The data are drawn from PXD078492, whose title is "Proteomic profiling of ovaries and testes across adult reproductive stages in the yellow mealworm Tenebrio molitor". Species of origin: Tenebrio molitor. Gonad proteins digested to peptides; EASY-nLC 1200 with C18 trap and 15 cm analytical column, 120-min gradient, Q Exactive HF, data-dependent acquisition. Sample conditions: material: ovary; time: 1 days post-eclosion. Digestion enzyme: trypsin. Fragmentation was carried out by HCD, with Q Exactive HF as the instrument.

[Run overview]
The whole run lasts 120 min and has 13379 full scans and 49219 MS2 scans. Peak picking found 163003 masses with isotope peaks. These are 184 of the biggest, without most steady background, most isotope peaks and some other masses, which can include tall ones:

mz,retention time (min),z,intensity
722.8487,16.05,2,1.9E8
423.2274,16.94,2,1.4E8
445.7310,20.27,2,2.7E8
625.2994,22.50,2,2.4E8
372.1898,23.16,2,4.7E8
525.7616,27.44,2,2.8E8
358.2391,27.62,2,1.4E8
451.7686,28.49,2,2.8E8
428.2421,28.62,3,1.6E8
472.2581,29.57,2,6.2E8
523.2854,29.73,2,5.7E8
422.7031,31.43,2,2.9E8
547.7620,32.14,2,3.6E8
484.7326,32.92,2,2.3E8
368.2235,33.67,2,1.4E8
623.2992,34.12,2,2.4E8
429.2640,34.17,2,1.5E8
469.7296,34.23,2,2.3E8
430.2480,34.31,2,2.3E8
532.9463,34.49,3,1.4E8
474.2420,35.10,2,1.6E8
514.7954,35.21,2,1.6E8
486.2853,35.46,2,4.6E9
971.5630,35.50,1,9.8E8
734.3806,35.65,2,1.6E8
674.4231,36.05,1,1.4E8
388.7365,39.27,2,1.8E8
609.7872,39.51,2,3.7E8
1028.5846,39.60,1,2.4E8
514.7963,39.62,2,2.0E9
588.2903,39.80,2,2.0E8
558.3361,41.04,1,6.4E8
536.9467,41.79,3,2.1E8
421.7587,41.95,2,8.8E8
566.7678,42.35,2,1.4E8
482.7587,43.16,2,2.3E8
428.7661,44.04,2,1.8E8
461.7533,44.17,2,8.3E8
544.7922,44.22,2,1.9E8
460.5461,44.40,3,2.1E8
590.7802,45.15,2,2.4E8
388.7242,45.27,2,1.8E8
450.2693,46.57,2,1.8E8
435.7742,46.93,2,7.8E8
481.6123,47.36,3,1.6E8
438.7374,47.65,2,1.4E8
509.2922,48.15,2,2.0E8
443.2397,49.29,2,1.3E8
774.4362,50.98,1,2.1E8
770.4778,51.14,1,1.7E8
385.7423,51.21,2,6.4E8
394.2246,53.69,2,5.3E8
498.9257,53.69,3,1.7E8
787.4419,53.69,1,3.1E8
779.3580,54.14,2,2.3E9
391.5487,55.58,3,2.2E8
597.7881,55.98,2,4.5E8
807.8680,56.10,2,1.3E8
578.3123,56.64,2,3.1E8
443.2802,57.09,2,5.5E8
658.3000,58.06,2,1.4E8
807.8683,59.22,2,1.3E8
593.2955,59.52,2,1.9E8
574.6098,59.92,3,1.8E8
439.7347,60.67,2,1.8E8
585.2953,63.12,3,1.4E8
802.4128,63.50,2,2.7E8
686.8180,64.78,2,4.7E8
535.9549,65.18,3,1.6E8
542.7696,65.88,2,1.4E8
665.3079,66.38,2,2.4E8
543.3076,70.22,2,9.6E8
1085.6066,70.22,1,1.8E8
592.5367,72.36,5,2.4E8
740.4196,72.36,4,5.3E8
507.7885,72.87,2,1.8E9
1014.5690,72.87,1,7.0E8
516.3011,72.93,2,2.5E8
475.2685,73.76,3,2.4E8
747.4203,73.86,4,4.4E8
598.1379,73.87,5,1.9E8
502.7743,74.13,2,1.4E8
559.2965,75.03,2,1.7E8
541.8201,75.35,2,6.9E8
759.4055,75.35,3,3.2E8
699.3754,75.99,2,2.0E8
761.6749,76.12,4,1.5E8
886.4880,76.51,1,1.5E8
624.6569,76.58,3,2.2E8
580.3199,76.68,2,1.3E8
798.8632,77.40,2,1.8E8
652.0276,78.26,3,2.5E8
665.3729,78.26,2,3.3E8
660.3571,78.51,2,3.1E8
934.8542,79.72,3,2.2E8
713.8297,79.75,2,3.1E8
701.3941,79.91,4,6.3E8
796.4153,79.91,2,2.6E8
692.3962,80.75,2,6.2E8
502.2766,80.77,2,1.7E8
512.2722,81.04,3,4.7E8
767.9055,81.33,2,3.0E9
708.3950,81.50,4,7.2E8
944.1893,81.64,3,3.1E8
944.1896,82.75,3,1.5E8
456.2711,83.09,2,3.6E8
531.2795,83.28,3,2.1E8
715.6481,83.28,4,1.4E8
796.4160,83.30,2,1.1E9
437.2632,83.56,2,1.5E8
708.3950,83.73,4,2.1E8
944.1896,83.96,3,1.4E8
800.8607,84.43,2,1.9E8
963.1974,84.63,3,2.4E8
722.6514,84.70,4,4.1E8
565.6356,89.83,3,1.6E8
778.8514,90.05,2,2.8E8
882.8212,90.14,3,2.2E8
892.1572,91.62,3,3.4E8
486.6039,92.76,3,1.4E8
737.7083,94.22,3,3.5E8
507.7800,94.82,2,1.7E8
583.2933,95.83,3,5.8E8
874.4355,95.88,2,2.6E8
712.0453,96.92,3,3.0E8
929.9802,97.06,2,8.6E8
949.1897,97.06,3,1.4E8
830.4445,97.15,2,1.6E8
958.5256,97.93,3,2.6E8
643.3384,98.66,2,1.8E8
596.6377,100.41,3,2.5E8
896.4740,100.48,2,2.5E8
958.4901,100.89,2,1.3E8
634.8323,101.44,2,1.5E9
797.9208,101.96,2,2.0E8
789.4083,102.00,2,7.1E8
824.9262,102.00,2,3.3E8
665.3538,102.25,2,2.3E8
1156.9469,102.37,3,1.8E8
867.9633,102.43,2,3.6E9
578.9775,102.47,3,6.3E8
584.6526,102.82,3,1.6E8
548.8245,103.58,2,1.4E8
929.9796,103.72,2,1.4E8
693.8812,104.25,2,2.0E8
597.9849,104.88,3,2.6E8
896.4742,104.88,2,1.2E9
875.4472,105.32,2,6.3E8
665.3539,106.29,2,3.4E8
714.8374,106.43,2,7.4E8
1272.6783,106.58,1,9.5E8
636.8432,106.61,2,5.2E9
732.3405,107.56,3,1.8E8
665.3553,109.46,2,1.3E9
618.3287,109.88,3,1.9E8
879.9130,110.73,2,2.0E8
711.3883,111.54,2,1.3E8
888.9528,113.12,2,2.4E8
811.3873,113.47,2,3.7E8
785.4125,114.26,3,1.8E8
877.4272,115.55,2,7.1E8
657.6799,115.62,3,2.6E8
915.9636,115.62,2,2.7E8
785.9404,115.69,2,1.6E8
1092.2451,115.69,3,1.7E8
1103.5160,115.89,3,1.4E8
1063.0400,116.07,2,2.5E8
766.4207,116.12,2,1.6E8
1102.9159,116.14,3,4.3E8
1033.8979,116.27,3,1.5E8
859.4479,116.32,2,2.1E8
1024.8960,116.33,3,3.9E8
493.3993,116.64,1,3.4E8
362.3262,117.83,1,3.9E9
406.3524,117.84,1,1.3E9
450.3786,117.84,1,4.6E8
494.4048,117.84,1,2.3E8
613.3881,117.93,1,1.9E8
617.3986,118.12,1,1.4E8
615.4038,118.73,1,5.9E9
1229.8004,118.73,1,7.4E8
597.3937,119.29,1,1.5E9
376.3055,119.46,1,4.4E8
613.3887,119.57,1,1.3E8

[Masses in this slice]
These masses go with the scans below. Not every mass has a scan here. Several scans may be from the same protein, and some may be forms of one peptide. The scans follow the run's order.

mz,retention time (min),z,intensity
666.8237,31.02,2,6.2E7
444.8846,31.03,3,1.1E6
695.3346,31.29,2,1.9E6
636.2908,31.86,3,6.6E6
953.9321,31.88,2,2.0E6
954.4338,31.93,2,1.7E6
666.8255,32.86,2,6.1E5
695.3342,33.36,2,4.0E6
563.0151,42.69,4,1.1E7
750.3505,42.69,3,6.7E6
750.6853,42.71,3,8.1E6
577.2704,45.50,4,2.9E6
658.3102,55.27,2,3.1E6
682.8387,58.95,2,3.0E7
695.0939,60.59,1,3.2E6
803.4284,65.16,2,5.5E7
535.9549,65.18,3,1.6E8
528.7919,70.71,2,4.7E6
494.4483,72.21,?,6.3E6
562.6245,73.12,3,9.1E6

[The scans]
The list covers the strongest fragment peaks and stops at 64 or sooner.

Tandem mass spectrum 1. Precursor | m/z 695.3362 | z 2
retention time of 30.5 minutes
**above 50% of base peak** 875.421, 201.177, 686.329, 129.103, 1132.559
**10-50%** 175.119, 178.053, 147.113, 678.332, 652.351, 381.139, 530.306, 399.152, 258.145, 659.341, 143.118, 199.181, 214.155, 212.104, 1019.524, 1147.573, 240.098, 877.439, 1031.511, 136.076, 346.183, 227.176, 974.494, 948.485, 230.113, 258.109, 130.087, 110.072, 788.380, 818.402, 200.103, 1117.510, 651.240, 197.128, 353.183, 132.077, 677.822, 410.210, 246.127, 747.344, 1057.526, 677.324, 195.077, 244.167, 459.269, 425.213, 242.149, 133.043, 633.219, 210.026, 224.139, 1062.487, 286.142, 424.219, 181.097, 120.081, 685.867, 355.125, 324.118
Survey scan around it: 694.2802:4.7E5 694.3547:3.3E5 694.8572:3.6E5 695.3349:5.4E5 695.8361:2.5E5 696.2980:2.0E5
Proposed sequence: not identified

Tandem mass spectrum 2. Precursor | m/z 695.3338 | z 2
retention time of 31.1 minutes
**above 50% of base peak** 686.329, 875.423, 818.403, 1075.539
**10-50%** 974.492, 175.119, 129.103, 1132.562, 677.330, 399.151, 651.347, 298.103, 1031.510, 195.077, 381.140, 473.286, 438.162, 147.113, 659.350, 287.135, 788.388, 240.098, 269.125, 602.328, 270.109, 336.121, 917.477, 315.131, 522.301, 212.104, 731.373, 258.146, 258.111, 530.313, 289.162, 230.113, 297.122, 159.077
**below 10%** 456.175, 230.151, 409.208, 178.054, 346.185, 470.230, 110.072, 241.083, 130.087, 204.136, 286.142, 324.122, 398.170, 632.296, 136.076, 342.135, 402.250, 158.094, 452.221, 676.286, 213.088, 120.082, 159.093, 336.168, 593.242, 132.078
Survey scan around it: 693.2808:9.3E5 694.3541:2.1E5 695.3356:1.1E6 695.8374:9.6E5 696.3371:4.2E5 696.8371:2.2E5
Proposed sequence: QE(cam)TGVSEEAINR, probability 60% / (cam)-QETGVSEEAINR, probability 5%
Ions assigned (first sequence): 158.094 = y1-NH3+, 159.077 = int TG, 175.119 = y1+, 258.146 = int TGV, 287.135 = a2+, 289.162 = y2+, 297.122 = b2-H2O+, 298.103 = b2-NH3+, 315.131 = b2+, 398.170 = b3-H2O+, 399.151 = b3-NH3+, 402.250 = y3+, 456.175 = b4-NH3+, 473.286 = y4+, 602.328 = y5+, 686.329 = precursor-H2O++, 731.373 = y6+, 818.403 = y7+, 917.477 = y8+, 974.492 = y9+, 1075.539 = y10+

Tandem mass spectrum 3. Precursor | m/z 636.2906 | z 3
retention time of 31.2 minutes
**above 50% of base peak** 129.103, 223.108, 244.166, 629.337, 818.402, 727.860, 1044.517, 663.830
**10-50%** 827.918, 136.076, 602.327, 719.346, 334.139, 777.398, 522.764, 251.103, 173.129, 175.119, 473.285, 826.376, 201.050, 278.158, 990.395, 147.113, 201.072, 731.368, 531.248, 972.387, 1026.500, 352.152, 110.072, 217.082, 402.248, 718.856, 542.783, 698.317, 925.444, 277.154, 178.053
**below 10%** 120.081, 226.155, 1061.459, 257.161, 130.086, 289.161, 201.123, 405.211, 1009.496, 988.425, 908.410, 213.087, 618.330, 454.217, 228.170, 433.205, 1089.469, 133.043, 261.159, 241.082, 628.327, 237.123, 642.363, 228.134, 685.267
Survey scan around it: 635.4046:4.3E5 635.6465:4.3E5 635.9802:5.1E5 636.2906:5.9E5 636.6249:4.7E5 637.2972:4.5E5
Proposed sequence: EEC(cam)RQETGVSEEAINR, probability 99%
Ions assigned: 133.043 = C(cam) immonium, 175.119 = y1+, 241.082 = b2-H2O+, 289.161 = y2+, 402.248 = y3+, 473.285 = y4+, 602.327 = y5+, 685.267 = b5-H2O+, 731.368 = y6+, 818.402 = y7+, 972.387 = b8-H2O+, 990.395 = b8+, 1089.469 = b9+

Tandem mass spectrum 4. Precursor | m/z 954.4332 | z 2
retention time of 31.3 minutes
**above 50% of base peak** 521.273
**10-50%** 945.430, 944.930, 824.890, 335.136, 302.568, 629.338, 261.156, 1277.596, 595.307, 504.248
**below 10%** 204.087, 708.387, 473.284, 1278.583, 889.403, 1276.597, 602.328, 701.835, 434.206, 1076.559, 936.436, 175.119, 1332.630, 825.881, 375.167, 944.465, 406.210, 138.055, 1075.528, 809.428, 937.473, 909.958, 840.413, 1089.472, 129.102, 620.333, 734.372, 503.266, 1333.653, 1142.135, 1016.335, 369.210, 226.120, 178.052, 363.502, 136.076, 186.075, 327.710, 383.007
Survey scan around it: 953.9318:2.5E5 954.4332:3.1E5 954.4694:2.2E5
Proposed sequence: EEC(cam)RQETGVSEEAINR picked at isotope +1, probability 99%
Ions assigned: 175.119 = y1+, 473.284 = y4+, 602.328 = y5+, 824.890 = y14++, 889.403 = y15++, 944.930 = precursor-H2O++, 945.430 = precursor-NH3++, 1075.528 = y10+, 1089.472 = b9+, 1332.630 = y12+

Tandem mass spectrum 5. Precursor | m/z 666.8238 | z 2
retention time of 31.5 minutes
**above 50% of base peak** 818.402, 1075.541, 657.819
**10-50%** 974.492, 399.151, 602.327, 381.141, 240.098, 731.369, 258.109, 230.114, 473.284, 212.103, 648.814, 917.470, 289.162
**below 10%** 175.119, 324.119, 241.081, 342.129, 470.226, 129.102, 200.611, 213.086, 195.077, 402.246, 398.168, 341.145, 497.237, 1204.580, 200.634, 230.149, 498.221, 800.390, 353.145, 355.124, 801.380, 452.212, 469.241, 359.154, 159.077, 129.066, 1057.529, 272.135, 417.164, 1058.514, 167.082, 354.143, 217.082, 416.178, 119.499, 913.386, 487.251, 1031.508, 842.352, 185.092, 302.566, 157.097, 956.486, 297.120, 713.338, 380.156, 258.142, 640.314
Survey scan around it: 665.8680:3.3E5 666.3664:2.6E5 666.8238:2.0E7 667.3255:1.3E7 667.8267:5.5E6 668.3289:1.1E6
Against scan 3, the neutral mass is about 574.22 Da lighter. Recurring here: that scan's y1+, y2+, y3+, y4+, y5+, y6+ and y7+. Shifted by that mass: that scan's b8+ to 416.178 (b4+ here).
Proposed sequence: QETGVSEEAINR, probability 99%
Ions assigned: 129.102 = int GV-CO, 157.097 = int GV, 159.077 = int TG, 175.119 = y1+, 217.082 = int SE, 230.114 = a2+, 240.098 = b2-H2O+, 241.081 = b2-NH3+, 258.109 = b2+, 272.135 = y2-NH3+, 289.162 = y2+, 341.145 = b3-H2O+, 342.129 = b3-NH3+, 359.154 = b3+, 398.168 = b4-H2O+, 399.151 = b4-NH3+, 402.246 = y3+, 416.178 = b4+, 417.164 = int SEEA, 473.284 = y4+, 497.237 = b5-H2O+, 498.221 = b5-NH3+, 602.327 = y5+, 657.819 = precursor-H2O++, 731.369 = y6+, 800.390 = y7-H2O+, 801.380 = y7-NH3+, 818.402 = y7+, 842.352 = b8-H2O+, 913.386 = b9-H2O+, 917.470 = y8+, 956.486 = y9-H2O+, 974.492 = y9+, 1057.529 = y10-H2O+, 1058.514 = y10-NH3+, 1075.541 = y10+, 1204.580 = y11+

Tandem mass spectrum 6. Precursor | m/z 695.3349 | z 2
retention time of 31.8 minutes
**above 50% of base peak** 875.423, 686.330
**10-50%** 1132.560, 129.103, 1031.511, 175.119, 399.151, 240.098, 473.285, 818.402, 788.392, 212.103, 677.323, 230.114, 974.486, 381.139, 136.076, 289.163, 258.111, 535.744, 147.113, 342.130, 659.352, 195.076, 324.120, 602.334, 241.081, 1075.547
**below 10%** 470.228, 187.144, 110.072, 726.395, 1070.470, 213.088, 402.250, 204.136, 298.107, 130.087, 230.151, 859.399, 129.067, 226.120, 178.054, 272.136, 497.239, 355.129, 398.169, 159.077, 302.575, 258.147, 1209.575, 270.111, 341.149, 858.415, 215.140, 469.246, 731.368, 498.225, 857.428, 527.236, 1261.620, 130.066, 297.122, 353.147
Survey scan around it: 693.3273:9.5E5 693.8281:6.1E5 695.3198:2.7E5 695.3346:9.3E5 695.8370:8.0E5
Proposed sequence: QETGVSEE(cam)AINR, probability 45% / QETGVSE(cam)EAINR, probability 25%
Ions assigned (first sequence): 159.077 = int TG, 175.119 = y1+, 230.114 = a2+, 240.098 = b2-H2O+, 241.081 = b2-NH3+, 258.111 = b2+, 258.147 = int TGV, 272.136 = y2-NH3+, 289.163 = y2+, 341.149 = b3-H2O+, 342.130 = b3-NH3+, 398.169 = b4-H2O+, 399.151 = b4-NH3+, 402.250 = y3+, 473.285 = y4+, 497.239 = b5-H2O+, 498.225 = b5-NH3+, 659.352 = y5+, 686.330 = precursor-H2O++, 788.392 = y6+, 875.423 = y7+, 974.486 = y8+, 1031.511 = y9+, 1132.560 = y10+, 1261.620 = y11+

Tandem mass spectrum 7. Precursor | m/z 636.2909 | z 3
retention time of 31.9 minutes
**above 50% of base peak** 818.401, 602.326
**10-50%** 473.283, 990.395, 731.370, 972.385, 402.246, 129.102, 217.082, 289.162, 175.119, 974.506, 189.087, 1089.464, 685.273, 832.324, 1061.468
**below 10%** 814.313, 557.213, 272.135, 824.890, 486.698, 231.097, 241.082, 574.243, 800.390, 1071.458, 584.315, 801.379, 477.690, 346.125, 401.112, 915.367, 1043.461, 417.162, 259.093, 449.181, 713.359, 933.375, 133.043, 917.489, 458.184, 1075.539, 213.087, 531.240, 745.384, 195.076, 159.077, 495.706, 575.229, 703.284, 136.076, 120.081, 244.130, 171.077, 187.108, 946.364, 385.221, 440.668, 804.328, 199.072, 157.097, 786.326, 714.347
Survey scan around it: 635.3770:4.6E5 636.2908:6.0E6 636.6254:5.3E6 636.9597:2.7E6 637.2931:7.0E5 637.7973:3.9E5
The same precursor as scan 3. The peaks in common include scan 3's b9+, y1+, y2+, y3+, y4+, y5+, y6+ and y7+.
Proposed sequence: EEC(cam)RQETGVSEEAINR, probability 99%
Ions assigned: 129.102 = int GV-CO, 133.043 = C(cam) immonium, 157.097 = int GV, 159.077 = int TG, 175.119 = y1+, 187.108 = int VS, 189.087 = int SE-CO, 199.072 = int SE-H2O, 217.082 = int SE, 231.097 = a2+, 241.082 = b2-H2O+, 244.130 = int GVS, 259.093 = b2+, 272.135 = y2-NH3+, 289.162 = y2+, 346.125 = int SEE, 385.221 = y3-NH3+, 401.112 = b3-H2O+, 402.246 = y3+, 417.162 = int SEEA, 458.184 = b7-H2O++, 473.283 = y4+, 486.698 = b8-H2O++, 495.706 = b8++, 557.213 = b4-H2O+, 574.243 = int EC(cam)RQ, 575.229 = b4+, 584.315 = y5-H2O+, 602.326 = y5+, 685.273 = b5-H2O+, 703.284 = b5+, 713.359 = y6-H2O+, 714.347 = y6-NH3+, 731.370 = y6+, 800.390 = y7-H2O+, 801.379 = y7-NH3+, 804.328 = a6+, 814.313 = b6-H2O+, 818.401 = y7+, 824.890 = y14++, 832.324 = b6+, 915.367 = b7-H2O+, 933.375 = b7+, 972.385 = b8-H2O+, 990.395 = b8+, 1061.468 = a9+, 1071.458 = b9-H2O+, 1075.539 = y10+, 1089.464 = b9+

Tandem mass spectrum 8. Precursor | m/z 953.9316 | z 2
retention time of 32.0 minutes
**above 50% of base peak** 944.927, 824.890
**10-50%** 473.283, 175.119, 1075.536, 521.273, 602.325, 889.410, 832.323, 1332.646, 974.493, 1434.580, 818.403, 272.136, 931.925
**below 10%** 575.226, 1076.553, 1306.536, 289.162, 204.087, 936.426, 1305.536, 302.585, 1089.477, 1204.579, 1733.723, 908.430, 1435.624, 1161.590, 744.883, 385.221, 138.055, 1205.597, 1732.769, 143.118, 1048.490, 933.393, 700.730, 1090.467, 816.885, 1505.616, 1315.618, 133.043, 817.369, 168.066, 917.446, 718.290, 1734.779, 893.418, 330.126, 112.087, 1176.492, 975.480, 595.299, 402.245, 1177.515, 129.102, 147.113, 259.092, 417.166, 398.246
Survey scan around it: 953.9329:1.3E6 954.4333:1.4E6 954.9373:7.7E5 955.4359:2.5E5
The same neutral mass as scan 3, in a different charge state. Shared peaks include scan 3's y1+, y2+, y3+, y4+, y5+ and y7+.
Proposed sequence: EEC(cam)RQETGVSEEAINR, probability 99%
Ions assigned: 112.087 = R-NH3 immonium, 133.043 = C(cam) immonium, 175.119 = y1+, 259.092 = b2+, 272.136 = y2-NH3+, 289.162 = y2+, 385.221 = y3-NH3+, 402.245 = y3+, 473.283 = y4+, 575.226 = b4+, 602.325 = y5+, 818.403 = y7+, 824.890 = y14++, 832.323 = b6+, 889.410 = y15++, 944.927 = precursor-H2O++, 974.493 = y9+, 1075.536 = y10+, 1176.492 = b10+, 1204.579 = y11+, 1305.536 = b11+, 1306.536 = b11+ isotope, 1315.618 = y12-NH3+, 1332.646 = y12+, 1434.580 = b12+, 1505.616 = b13+

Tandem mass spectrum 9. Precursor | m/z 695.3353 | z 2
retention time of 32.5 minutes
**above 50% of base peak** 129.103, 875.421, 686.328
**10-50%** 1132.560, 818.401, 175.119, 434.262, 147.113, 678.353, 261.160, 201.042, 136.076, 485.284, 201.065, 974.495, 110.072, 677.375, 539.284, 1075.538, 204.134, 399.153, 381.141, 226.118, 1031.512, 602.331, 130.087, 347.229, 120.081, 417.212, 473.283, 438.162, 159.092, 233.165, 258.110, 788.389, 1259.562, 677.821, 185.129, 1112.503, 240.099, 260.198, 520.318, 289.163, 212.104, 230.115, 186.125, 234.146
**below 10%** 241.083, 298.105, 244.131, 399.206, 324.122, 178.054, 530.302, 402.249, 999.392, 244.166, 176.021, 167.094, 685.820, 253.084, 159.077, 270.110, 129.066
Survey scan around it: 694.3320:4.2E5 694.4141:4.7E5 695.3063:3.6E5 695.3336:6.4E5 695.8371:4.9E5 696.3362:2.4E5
Against scan 5, the neutral mass is about 57.02 Da heavier. The peaks in common include scan 5's b2+, y1+, y2+, y3+, y4+ and y5+. Moved by the same mass: that scan's y6+ to 788.389, y7+ to 875.421, y8+ to 974.495, y9+ to 1031.512, y10+ to 1132.560.
Proposed sequence: QETGVSE(cam)EAINR, probability 70%
Ions assigned: 175.119 = y1+, 226.118 = int GVS-H2O, 230.115 = a2+, 240.099 = b2-H2O+, 241.083 = b2-NH3+, 244.131 = int GVS, 258.110 = b2+, 289.163 = y2+, 399.153 = b4-NH3+, 402.249 = y3+, 473.283 = y4+, 602.331 = y5+, 686.328 = precursor-H2O++, 788.389 = y6+, 875.421 = y7+, 974.495 = y8+, 1031.512 = y9+, 1132.560 = y10+

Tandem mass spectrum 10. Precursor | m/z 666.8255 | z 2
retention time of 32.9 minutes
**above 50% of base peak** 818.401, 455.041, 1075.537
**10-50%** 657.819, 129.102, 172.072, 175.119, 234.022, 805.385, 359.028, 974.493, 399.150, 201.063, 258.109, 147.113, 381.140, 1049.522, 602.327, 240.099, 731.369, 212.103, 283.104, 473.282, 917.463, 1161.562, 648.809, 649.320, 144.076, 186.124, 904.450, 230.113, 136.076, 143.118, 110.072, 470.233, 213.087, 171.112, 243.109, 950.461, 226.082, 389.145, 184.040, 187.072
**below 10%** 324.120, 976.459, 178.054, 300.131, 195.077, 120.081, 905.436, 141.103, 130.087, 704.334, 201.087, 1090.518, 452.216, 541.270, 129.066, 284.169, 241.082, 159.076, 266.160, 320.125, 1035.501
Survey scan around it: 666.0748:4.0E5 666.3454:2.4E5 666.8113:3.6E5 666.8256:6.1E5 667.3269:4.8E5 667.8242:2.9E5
Same precursor as scan 5. Shared peaks include scan 5's y1+, y4+, y5+, y6+, y7+, y8+, y9+ and y10+.
Proposed sequence: QETGVSEEAINR, probability 99%
Ions assigned: 175.119 = y1+, 230.113 = a2+, 240.099 = b2-H2O+, 241.082 = b2-NH3+, 258.109 = b2+, 399.150 = b4-NH3+, 473.282 = y4+, 602.327 = y5+, 657.819 = precursor-H2O++, 731.369 = y6+, 818.401 = y7+, 917.463 = y8+, 974.493 = y9+, 1075.537 = y10+

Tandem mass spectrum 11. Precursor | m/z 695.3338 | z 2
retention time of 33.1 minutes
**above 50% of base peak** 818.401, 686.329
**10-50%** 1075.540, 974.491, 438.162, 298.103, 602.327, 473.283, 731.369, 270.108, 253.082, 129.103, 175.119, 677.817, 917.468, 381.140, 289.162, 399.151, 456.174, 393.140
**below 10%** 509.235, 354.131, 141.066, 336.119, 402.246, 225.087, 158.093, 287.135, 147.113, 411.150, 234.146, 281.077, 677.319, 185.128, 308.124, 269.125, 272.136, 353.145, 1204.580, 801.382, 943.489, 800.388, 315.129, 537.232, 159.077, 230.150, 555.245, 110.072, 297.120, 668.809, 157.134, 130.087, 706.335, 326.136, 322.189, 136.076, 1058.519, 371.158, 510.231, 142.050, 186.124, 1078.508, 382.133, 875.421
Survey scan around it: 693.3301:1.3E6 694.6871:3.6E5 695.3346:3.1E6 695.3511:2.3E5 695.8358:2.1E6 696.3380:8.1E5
Relative to scan 10, the neutral mass is about 57.02 Da heavier. Shared peaks include scan 10's y1+, y4+, y5+, y6+, y7+, y8+, y9+ and y10+. Moved by the same mass: scan 10's b2+ to 315.129.
Proposed sequence: (cam)-QETGVSEEAINR, probability 60% / QE(cam)TGVSEEAINR, probability 25%
Ions assigned (first sequence): 141.066 = int TG-H2O, 157.134 = int AI-CO, 158.093 = a1+, 159.077 = int TG, 175.119 = y1+, 185.128 = int AI, 272.136 = y2-NH3+, 287.135 = a2+, 289.162 = y2+, 297.120 = b2-H2O+, 298.103 = b2-NH3+, 315.129 = b2+, 399.151 = b3-NH3+, 402.246 = y3+, 456.174 = b4-NH3+, 473.283 = y4+, 555.245 = b5-NH3+, 602.327 = y5+, 686.329 = precursor-H2O++, 731.369 = y6+, 800.388 = y7-H2O+, 801.382 = y7-NH3+, 818.401 = y7+, 917.468 = y8+, 974.491 = y9+, 1058.519 = y10-NH3+, 1075.540 = y10+, 1204.580 = y11+

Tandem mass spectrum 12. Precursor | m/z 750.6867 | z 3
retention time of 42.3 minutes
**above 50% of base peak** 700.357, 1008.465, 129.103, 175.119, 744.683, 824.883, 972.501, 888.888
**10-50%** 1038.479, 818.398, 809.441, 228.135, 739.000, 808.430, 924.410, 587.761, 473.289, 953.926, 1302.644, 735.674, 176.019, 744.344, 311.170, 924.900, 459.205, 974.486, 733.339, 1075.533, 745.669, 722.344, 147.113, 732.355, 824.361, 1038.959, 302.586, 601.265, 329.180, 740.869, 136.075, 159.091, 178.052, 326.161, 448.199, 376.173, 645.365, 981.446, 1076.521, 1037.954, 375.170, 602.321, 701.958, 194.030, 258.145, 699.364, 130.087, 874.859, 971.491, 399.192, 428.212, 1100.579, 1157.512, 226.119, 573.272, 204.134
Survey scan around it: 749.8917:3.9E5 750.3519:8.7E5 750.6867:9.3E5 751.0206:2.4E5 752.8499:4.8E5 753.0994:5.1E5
Proposed sequence: WREEC(cam)RQETGVSEEAINR picked at isotope +1, probability 99%
Ions assigned: 159.091 = W immonium, 175.119 = y1+, 258.145 = int TGV, 326.161 = b2-NH3+, 428.212 = int EAIN, 459.205 = b6++, 473.289 = y4+, 573.272 = a4+, 587.761 = b8++, 601.265 = b4+, 602.321 = y5+, 744.344 = precursor-H2O+++, 744.683 = precursor-NH3+++, 818.398 = y7+, 824.361 = b13++, 824.883 = y14++, 888.888 = b14++, 924.410 = b15++, 953.926 = y16++, 974.486 = y9+, 1037.954 = b17++, 1075.533 = y10+

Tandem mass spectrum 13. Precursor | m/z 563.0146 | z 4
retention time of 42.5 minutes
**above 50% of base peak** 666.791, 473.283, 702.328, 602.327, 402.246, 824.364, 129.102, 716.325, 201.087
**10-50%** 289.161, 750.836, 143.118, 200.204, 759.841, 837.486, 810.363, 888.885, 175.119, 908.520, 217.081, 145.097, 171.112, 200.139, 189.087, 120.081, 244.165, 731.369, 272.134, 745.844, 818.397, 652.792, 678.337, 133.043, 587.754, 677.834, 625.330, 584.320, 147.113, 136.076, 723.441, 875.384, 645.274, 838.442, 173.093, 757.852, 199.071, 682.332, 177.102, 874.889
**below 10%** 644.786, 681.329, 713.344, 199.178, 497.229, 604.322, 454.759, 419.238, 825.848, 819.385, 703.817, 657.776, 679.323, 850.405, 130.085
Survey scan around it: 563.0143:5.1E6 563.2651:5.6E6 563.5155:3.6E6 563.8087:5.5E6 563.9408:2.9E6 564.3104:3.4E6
Compared with scan 7, the neutral mass is about 342.18 Da heavier. Recurring here: scan 7's y1+, y2+, y3+, y4+, y5+, y6+ and y7+. Shifted by that mass, divided by the ion's charge: scan 7's b8++ to 666.791 (b10++ here).
Proposed sequence: WREEC(cam)RQETGVSEEAINR, probability 99%
Ions assigned: 133.043 = C(cam) immonium, 173.093 = int EA-CO, 175.119 = y1+, 189.087 = int SE-CO, 199.071 = int SE-H2O, 201.087 = int EA, 217.081 = int SE, 272.134 = y2-NH3+, 289.161 = y2+, 402.246 = y3+, 473.283 = y4+, 584.320 = y5-H2O+, 587.754 = b8++, 602.327 = y5+, 666.791 = b10++, 716.325 = b11++, 731.369 = y6+, 750.836 = b12-H2O++, 759.841 = b12++, 818.397 = y7+, 824.364 = b13++, 888.885 = b14++

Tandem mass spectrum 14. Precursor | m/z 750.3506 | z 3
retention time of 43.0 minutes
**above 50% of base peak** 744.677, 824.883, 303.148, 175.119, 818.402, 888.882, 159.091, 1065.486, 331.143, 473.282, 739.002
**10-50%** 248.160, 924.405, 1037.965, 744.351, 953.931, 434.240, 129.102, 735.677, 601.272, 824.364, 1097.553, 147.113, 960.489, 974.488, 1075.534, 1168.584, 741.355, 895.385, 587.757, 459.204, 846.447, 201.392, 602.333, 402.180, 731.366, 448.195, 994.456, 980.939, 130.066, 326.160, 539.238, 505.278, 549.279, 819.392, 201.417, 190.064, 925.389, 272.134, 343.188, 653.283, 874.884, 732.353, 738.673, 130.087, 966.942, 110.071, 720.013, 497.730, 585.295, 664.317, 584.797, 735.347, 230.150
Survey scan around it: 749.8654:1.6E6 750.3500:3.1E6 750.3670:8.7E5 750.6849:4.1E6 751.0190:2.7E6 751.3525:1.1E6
The same neutral mass as scan 13, in a different charge state. Shared peaks include scan 13's b8++, b13++, b14++, y1+, y4+, y5+, y6+ and y7+.
Proposed sequence: WREEC(cam)RQETGVSEEAINR, probability 99%
Ions assigned: 159.091 = W immonium, 175.119 = y1+, 272.134 = y2-NH3+, 326.160 = b2-NH3+, 343.188 = b2+, 459.204 = b6++, 473.282 = y4+, 585.295 = y5-NH3+, 587.757 = b8++, 601.272 = b4+, 602.333 = y5+, 731.366 = y6+, 744.351 = precursor-H2O+++, 744.677 = precursor-NH3+++, 818.402 = y7+, 824.364 = b13++, 824.883 = y14++, 888.882 = b14++, 924.405 = b15++, 953.931 = y16++, 974.488 = y9+, 980.939 = b16++, 1037.965 = b17++, 1075.534 = y10+

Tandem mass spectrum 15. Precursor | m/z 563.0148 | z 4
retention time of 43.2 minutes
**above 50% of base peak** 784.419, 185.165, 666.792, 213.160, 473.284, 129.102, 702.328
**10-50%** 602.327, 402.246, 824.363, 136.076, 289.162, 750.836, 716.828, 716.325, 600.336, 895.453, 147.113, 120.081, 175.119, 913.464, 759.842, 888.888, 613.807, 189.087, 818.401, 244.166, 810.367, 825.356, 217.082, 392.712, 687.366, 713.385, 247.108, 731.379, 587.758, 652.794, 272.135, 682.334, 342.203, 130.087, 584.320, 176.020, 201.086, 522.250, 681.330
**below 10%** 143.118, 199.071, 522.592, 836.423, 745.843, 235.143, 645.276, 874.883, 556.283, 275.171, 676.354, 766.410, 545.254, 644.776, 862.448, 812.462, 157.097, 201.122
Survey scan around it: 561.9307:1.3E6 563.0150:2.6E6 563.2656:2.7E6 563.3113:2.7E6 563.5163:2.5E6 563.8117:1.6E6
The same neutral mass as scan 14, in a different charge state and at about the same time. The peaks in common include that scan's b8++, b13++, b14++, y1+, y4+, y5+ and y7+.
Proposed sequence: WREEC(cam)RQETGVSEEAINR, probability 99%
Ions assigned: 175.119 = y1+, 272.135 = y2-NH3+, 289.162 = y2+, 402.246 = y3+, 473.284 = y4+, 584.320 = y5-H2O+, 587.758 = b8++, 602.327 = y5+, 666.792 = b10++, 716.325 = b11++, 716.828 = b11++ isotope, 750.836 = b12-H2O++, 759.842 = b12++, 818.401 = y7+, 824.363 = b13++, 888.888 = b14++

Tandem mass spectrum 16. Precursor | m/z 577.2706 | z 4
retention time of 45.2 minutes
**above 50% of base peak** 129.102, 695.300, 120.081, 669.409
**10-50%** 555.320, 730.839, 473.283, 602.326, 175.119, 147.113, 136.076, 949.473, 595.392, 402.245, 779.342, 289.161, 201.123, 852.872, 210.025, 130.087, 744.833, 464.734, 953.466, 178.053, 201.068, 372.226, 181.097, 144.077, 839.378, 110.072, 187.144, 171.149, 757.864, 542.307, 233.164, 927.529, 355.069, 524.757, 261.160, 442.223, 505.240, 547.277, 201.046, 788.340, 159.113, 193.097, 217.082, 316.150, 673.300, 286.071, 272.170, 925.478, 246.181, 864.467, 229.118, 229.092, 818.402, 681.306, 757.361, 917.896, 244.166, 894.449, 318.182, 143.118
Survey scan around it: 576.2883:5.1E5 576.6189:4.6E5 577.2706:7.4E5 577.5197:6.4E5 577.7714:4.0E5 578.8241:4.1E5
Proposed sequence: (cam)-WREEC(cam)RQETGVSEEAINR, probability 20% / WREEC(cam)RQE(cam)TGVSEEAINR, probability 5% / WREE(cam)C(cam)RQETGVSEEAINR, probability 5% / WRE(cam)EC(cam)RQETGVSEEAINR, probability 5%
Ions assigned (first sequence): 175.119 = y1+, 289.161 = y2+, 316.150 = int VSE, 402.245 = y3+, 473.283 = y4+, 602.326 = y5+, 673.300 = b16+++, 695.300 = b10++, 744.833 = b11++, 779.342 = b12-H2O++, 818.402 = y7+, 852.872 = b13++

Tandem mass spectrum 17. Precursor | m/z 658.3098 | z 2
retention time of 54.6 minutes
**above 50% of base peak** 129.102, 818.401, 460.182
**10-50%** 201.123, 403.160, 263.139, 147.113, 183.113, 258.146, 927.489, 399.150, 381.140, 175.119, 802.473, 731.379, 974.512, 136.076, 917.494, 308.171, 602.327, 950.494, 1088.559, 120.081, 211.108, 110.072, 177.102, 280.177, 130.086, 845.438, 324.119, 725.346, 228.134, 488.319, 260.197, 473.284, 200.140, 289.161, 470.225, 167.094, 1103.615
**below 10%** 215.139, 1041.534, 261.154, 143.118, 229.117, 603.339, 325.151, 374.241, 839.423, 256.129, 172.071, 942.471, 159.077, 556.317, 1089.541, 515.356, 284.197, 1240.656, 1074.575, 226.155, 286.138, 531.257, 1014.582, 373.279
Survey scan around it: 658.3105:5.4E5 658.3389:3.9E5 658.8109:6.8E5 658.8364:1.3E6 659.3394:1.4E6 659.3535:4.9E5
Against scan 5, this peptide measures about 17.03 Da lighter. Recurring here: that scan's y1+, y2+, y4+, y5+ and y7+. Moved by the same mass: that scan's b4+ to 399.150.
Proposed sequence: (pyro)-QETGVSEEAINR, probability 99%
Ions assigned: 175.119 = y1+, 289.161 = y2+, 324.119 = b3-H2O+, 381.140 = b4-H2O+, 399.150 = b4+, 473.284 = y4+, 602.327 = y5+, 818.401 = y7+

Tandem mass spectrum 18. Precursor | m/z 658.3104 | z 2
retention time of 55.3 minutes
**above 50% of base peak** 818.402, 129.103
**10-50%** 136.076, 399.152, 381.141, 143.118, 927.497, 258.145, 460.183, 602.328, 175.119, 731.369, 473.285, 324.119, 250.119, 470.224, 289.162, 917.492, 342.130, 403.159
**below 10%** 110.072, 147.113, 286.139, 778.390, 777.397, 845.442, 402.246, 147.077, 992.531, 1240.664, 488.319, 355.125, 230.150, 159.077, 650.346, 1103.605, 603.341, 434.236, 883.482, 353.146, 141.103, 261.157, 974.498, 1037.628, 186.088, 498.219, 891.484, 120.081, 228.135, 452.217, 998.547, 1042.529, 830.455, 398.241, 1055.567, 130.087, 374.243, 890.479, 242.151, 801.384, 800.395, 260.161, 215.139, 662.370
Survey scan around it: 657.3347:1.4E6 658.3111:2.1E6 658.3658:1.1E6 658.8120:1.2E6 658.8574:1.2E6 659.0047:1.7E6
The same precursor as scan 17. The peaks in common include that scan's b4+, y1+, y2+, y4+, y5+ and y7+.
Proposed sequence: (pyro)-QETGVSEEAINR, probability 99%
Ions assigned: 175.119 = y1+, 258.145 = int TGV, 289.162 = y2+, 324.119 = b3-H2O+, 342.130 = b3+, 381.141 = b4-H2O+, 399.152 = b4+, 402.246 = y3+, 470.224 = a5+, 473.285 = y4+, 498.219 = b5+, 602.328 = y5+, 731.369 = y6+, 800.395 = y7-H2O+, 818.402 = y7+, 974.498 = y9+

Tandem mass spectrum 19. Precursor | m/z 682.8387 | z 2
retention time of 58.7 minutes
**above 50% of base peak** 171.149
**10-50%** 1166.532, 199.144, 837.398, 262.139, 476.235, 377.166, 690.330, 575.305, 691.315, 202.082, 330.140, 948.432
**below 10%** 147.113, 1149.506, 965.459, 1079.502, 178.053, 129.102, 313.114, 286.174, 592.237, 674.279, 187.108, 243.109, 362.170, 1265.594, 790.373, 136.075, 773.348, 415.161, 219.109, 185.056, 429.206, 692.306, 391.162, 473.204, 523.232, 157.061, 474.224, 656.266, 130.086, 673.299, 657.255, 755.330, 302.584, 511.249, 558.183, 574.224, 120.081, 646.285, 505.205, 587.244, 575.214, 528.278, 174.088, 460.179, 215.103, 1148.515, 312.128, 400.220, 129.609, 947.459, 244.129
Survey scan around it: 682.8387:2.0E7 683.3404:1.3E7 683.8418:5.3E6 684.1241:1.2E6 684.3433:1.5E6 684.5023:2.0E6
Proposed sequence: VVSNQFDVVDDK, probability 99%
Ions assigned: 120.081 = F immonium, 129.102 = y1-H2O+, 130.086 = y1-NH3+, 147.113 = y1+, 171.149 = a2+, 174.088 = int SN-CO, 187.108 = int VS, 199.144 = b2+, 202.082 = int SN, 215.103 = int DV, 243.109 = int NQ, 244.129 = y2-H2O+, 262.139 = y2+, 286.174 = b3+, 312.128 = int SNQ-H2O, 330.140 = int SNQ, 362.170 = int FDV, 377.166 = y3+, 391.162 = int QFD, 400.220 = b4+, 429.206 = int VSNQ, 474.224 = y8-H2O++, 476.235 = y4+, 505.205 = int NQFD, 511.249 = b5-NH3+, 528.278 = b5+, 575.305 = y5+, 673.299 = y6-NH3+, 690.330 = y6+, 773.348 = b7-NH3+, 790.373 = b7+, 837.398 = y7+, 948.432 = y8-NH3+, 965.459 = y8+, 1079.502 = y9+, 1148.515 = y10-H2O+, 1149.506 = y10-NH3+, 1166.532 = y10+, 1265.594 = y11+

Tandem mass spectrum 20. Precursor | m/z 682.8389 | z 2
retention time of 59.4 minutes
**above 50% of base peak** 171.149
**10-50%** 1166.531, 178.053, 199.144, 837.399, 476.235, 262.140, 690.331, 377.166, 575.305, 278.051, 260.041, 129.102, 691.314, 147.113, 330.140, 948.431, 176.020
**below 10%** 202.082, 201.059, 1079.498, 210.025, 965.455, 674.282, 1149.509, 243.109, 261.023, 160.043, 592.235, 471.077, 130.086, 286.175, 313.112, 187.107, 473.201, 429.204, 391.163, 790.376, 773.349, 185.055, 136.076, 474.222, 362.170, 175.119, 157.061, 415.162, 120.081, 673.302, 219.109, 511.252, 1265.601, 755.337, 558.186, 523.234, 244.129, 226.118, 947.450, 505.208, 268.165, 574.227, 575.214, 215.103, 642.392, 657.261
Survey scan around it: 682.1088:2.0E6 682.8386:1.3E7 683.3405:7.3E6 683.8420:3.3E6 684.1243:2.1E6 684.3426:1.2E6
The same precursor as scan 19. Recurring here: that scan's y4+, y5+, y6+, y7+, y8+, y9+, y10+ and y11+.
Proposed sequence: VVSNQFDVVDDK, probability 99%
Ions assigned: 120.081 = F immonium, 129.102 = y1-H2O+, 130.086 = y1-NH3+, 147.113 = y1+, 171.149 = a2+, 187.107 = int VS, 199.144 = b2+, 202.082 = int SN, 215.103 = int DV, 243.109 = int NQ, 244.129 = y2-H2O+, 262.140 = y2+, 268.165 = b3-H2O+, 286.175 = b3+, 330.140 = int SNQ, 362.170 = int FDV, 377.166 = y3+, 391.163 = int QFD, 474.222 = y8-H2O++, 476.235 = y4+, 505.208 = int NQFD, 511.252 = b5-NH3+, 575.305 = y5+, 673.302 = y6-NH3+, 690.331 = y6+, 773.349 = b7-NH3+, 790.376 = b7+, 837.399 = y7+, 947.450 = y8-H2O+, 948.431 = y8-NH3+, 965.455 = y8+, 1079.498 = y9+, 1149.509 = y10-NH3+, 1166.531 = y10+, 1265.601 = y11+

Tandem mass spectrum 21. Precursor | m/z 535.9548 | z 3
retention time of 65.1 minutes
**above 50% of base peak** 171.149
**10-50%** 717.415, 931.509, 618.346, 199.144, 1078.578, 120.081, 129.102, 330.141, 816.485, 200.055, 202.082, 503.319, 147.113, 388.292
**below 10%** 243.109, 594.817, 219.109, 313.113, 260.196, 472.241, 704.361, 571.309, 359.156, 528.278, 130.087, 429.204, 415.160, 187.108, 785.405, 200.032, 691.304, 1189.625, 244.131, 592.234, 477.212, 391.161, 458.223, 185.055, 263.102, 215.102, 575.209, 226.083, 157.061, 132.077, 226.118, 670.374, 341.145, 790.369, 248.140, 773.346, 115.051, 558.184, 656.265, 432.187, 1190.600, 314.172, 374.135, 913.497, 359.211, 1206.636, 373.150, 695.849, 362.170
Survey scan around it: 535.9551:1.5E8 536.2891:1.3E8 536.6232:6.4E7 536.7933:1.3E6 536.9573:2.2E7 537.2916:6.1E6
Against scan 20, the neutral mass is about 241.18 Da heavier. Shared peaks include scan 20's b2+, b7+ and y1+. Moved by the same mass: scan 20's y2+ to 503.319 (y4+ here), y3+ to 618.346 (y5+ here), y4+ to 717.415 (y6+ here), y5+ to 816.485 (y7+ here), y6+ to 931.509 (y8+ here).
Proposed sequence: VVSNQFDVVDDKIK, probability 99%
Ions assigned: 120.081 = F immonium, 129.102 = y1-H2O+, 130.087 = y1-NH3+, 147.113 = y1+, 171.149 = a2+, 187.108 = int VS, 199.144 = b2+, 202.082 = int SN, 215.102 = int DV, 243.109 = int NQ, 244.131 = int DK, 260.196 = y2+, 263.102 = int FD, 314.172 = int DVV, 330.141 = int SNQ, 359.156 = int DDK, 359.211 = y6++, 362.170 = int FDV, 388.292 = y3+, 391.161 = int QFD, 458.223 = int VDDK, 472.241 = int DDKI, 477.212 = int SNQF, 503.319 = y4+, 528.278 = b5+, 594.817 = y10-H2O++, 618.346 = y5+, 695.849 = y12-NH3++, 704.361 = y12++, 717.415 = y6+, 773.346 = b7-NH3+, 790.369 = b7+, 816.485 = y7+, 913.497 = y8-H2O+, 931.509 = y8+, 1078.578 = y9+, 1206.636 = y10+

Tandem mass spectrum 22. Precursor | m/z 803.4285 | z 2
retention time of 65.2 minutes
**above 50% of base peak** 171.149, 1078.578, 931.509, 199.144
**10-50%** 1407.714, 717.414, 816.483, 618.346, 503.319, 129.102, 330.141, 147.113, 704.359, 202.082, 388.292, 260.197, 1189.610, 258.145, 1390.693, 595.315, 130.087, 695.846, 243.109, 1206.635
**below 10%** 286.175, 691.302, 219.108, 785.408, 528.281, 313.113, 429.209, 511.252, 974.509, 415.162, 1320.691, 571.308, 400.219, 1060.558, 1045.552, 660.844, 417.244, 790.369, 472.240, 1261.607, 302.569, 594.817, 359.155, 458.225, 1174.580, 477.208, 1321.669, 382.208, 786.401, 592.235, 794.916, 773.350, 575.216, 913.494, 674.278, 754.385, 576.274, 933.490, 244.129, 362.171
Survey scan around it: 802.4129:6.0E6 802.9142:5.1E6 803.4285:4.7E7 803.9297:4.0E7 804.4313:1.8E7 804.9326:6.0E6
Same neutral mass as scan 21, in a different charge state and at about the same time. The peaks in common include that scan's y4+, y5+, y6+, y7+, y8+, y9+, y10+ and y12++.
Proposed sequence: VVSNQFDVVDDKIK, probability 99%
Ions assigned: 129.102 = y1-H2O+, 130.087 = y1-NH3+, 147.113 = y1+, 171.149 = a2+, 199.144 = b2+, 202.082 = int SN, 243.109 = int NQ, 244.129 = int DK, 260.197 = y2+, 286.175 = b3+, 330.141 = int SNQ, 359.155 = int DDK, 362.171 = int FDV, 382.208 = b4-H2O+, 388.292 = y3+, 400.219 = b4+, 429.209 = int VSNQ, 458.225 = int VDDK, 472.240 = int DDKI, 477.208 = int SNQF, 503.319 = y4+, 511.252 = b5-NH3+, 528.281 = b5+, 594.817 = y10-H2O++, 595.315 = y10-NH3++, 618.346 = y5+, 660.844 = y11++, 695.846 = y12-NH3++, 704.359 = y12++, 717.414 = y6+, 773.350 = b7-NH3+, 790.369 = b7+, 794.916 = precursor-NH3++, 816.483 = y7+, 913.494 = y8-H2O+, 931.509 = y8+, 1060.558 = y9-H2O+, 1078.578 = y9+, 1189.610 = y10-NH3+, 1206.635 = y10+, 1320.691 = y11+, 1390.693 = y12-NH3+, 1407.714 = y12+

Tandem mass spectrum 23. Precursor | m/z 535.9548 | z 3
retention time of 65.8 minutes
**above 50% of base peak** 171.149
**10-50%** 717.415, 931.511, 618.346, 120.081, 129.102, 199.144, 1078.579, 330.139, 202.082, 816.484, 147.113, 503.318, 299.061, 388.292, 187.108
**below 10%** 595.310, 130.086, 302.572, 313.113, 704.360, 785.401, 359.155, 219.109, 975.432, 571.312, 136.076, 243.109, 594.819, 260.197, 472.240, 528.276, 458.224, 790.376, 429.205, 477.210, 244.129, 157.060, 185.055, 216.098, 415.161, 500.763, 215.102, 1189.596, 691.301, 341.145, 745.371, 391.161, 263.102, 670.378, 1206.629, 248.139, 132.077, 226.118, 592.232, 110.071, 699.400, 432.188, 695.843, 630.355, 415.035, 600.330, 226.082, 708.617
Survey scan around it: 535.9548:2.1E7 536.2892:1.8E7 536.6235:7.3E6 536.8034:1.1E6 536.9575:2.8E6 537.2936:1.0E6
Same precursor as scan 21. Recurring here: scan 21's y4+, y5+, y6+, y7+, y8+, y9+, y10+ and y12++.
Proposed sequence: VVSNQFDVVDDKIK, probability 99%
Ions assigned: 120.081 = F immonium, 129.102 = y1-H2O+, 130.086 = y1-NH3+, 147.113 = y1+, 171.149 = a2+, 187.108 = int VS, 199.144 = b2+, 202.082 = int SN, 215.102 = int DV, 243.109 = int NQ, 244.129 = int DK, 260.197 = y2+, 263.102 = int FD, 330.139 = int SNQ, 359.155 = int DDK, 388.292 = y3+, 391.161 = int QFD, 458.224 = int VDDK, 472.240 = int DDKI, 477.210 = int SNQF, 503.318 = y4+, 528.276 = b5+, 594.819 = y10-H2O++, 595.310 = y10-NH3++, 600.330 = y5-H2O+, 618.346 = y5+, 695.843 = y12-NH3++, 699.400 = y6-H2O+, 704.360 = y12++, 717.415 = y6+, 790.376 = b7+, 816.484 = y7+, 931.511 = y8+, 1078.579 = y9+, 1206.629 = y10+

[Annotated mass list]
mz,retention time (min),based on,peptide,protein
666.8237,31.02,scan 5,QETGVSEEAINR,Uncharacterized protein (A0A8J6LIX2)
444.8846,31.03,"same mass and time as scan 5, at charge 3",QETGVSEEAINR,Uncharacterized protein (A0A8J6LIX2)
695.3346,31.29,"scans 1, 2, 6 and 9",QETGVSE(cam)EAINR (uncertain),"Uncharacterized protein (A0A8J6LIX2), if the peptide is right"
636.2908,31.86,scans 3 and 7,EEC(cam)RQETGVSEEAINR,Uncharacterized protein (A0A8J6LIX2)
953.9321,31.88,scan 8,EEC(cam)RQETGVSEEAINR,Uncharacterized protein (A0A8J6LIX2)
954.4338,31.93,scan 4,EEC(cam)RQETGVSEEAINR picked at isotope +1,Uncharacterized protein (A0A8J6LIX2)
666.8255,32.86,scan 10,QETGVSEEAINR,Uncharacterized protein (A0A8J6LIX2)
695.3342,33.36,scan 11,(cam)-QETGVSEEAINR (uncertain),"Uncharacterized protein (A0A8J6LIX2), if the peptide is right"
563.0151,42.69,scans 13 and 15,WREEC(cam)RQETGVSEEAINR,Uncharacterized protein (A0A8J6LIX2)
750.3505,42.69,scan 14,WREEC(cam)RQETGVSEEAINR,Uncharacterized protein (A0A8J6LIX2)
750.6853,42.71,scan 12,WREEC(cam)RQETGVSEEAINR picked at isotope +1,Uncharacterized protein (A0A8J6LIX2)
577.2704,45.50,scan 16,(cam)-WREEC(cam)RQETGVSEEAINR (only a guess),"Uncharacterized protein (A0A8J6LIX2), if the peptide is right"
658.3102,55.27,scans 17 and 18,(pyro)-QETGVSEEAINR,Uncharacterized protein (A0A8J6LIX2)
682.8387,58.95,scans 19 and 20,VVSNQFDVVDDK,Uncharacterized protein (A0A8J6LIX2)
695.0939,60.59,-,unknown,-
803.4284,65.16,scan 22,VVSNQFDVVDDKIK,Uncharacterized protein (A0A8J6LIX2)
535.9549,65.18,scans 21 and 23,VVSNQFDVVDDKIK,Uncharacterized protein (A0A8J6LIX2)
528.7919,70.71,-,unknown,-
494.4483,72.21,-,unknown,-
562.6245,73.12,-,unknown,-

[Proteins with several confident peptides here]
- Scans 3, 4, 5, 7, 8, 10, 12, 13, 14, 15, 17, 18, 19, 20, 21, 22 and 23: 5 peptides of Uncharacterized protein (GEV33_007342, A0A8J6LIX2). These scans cover residues 153-184 of its 257 residues. Scans 2, 6, 9, 11 and 16 may belong here too.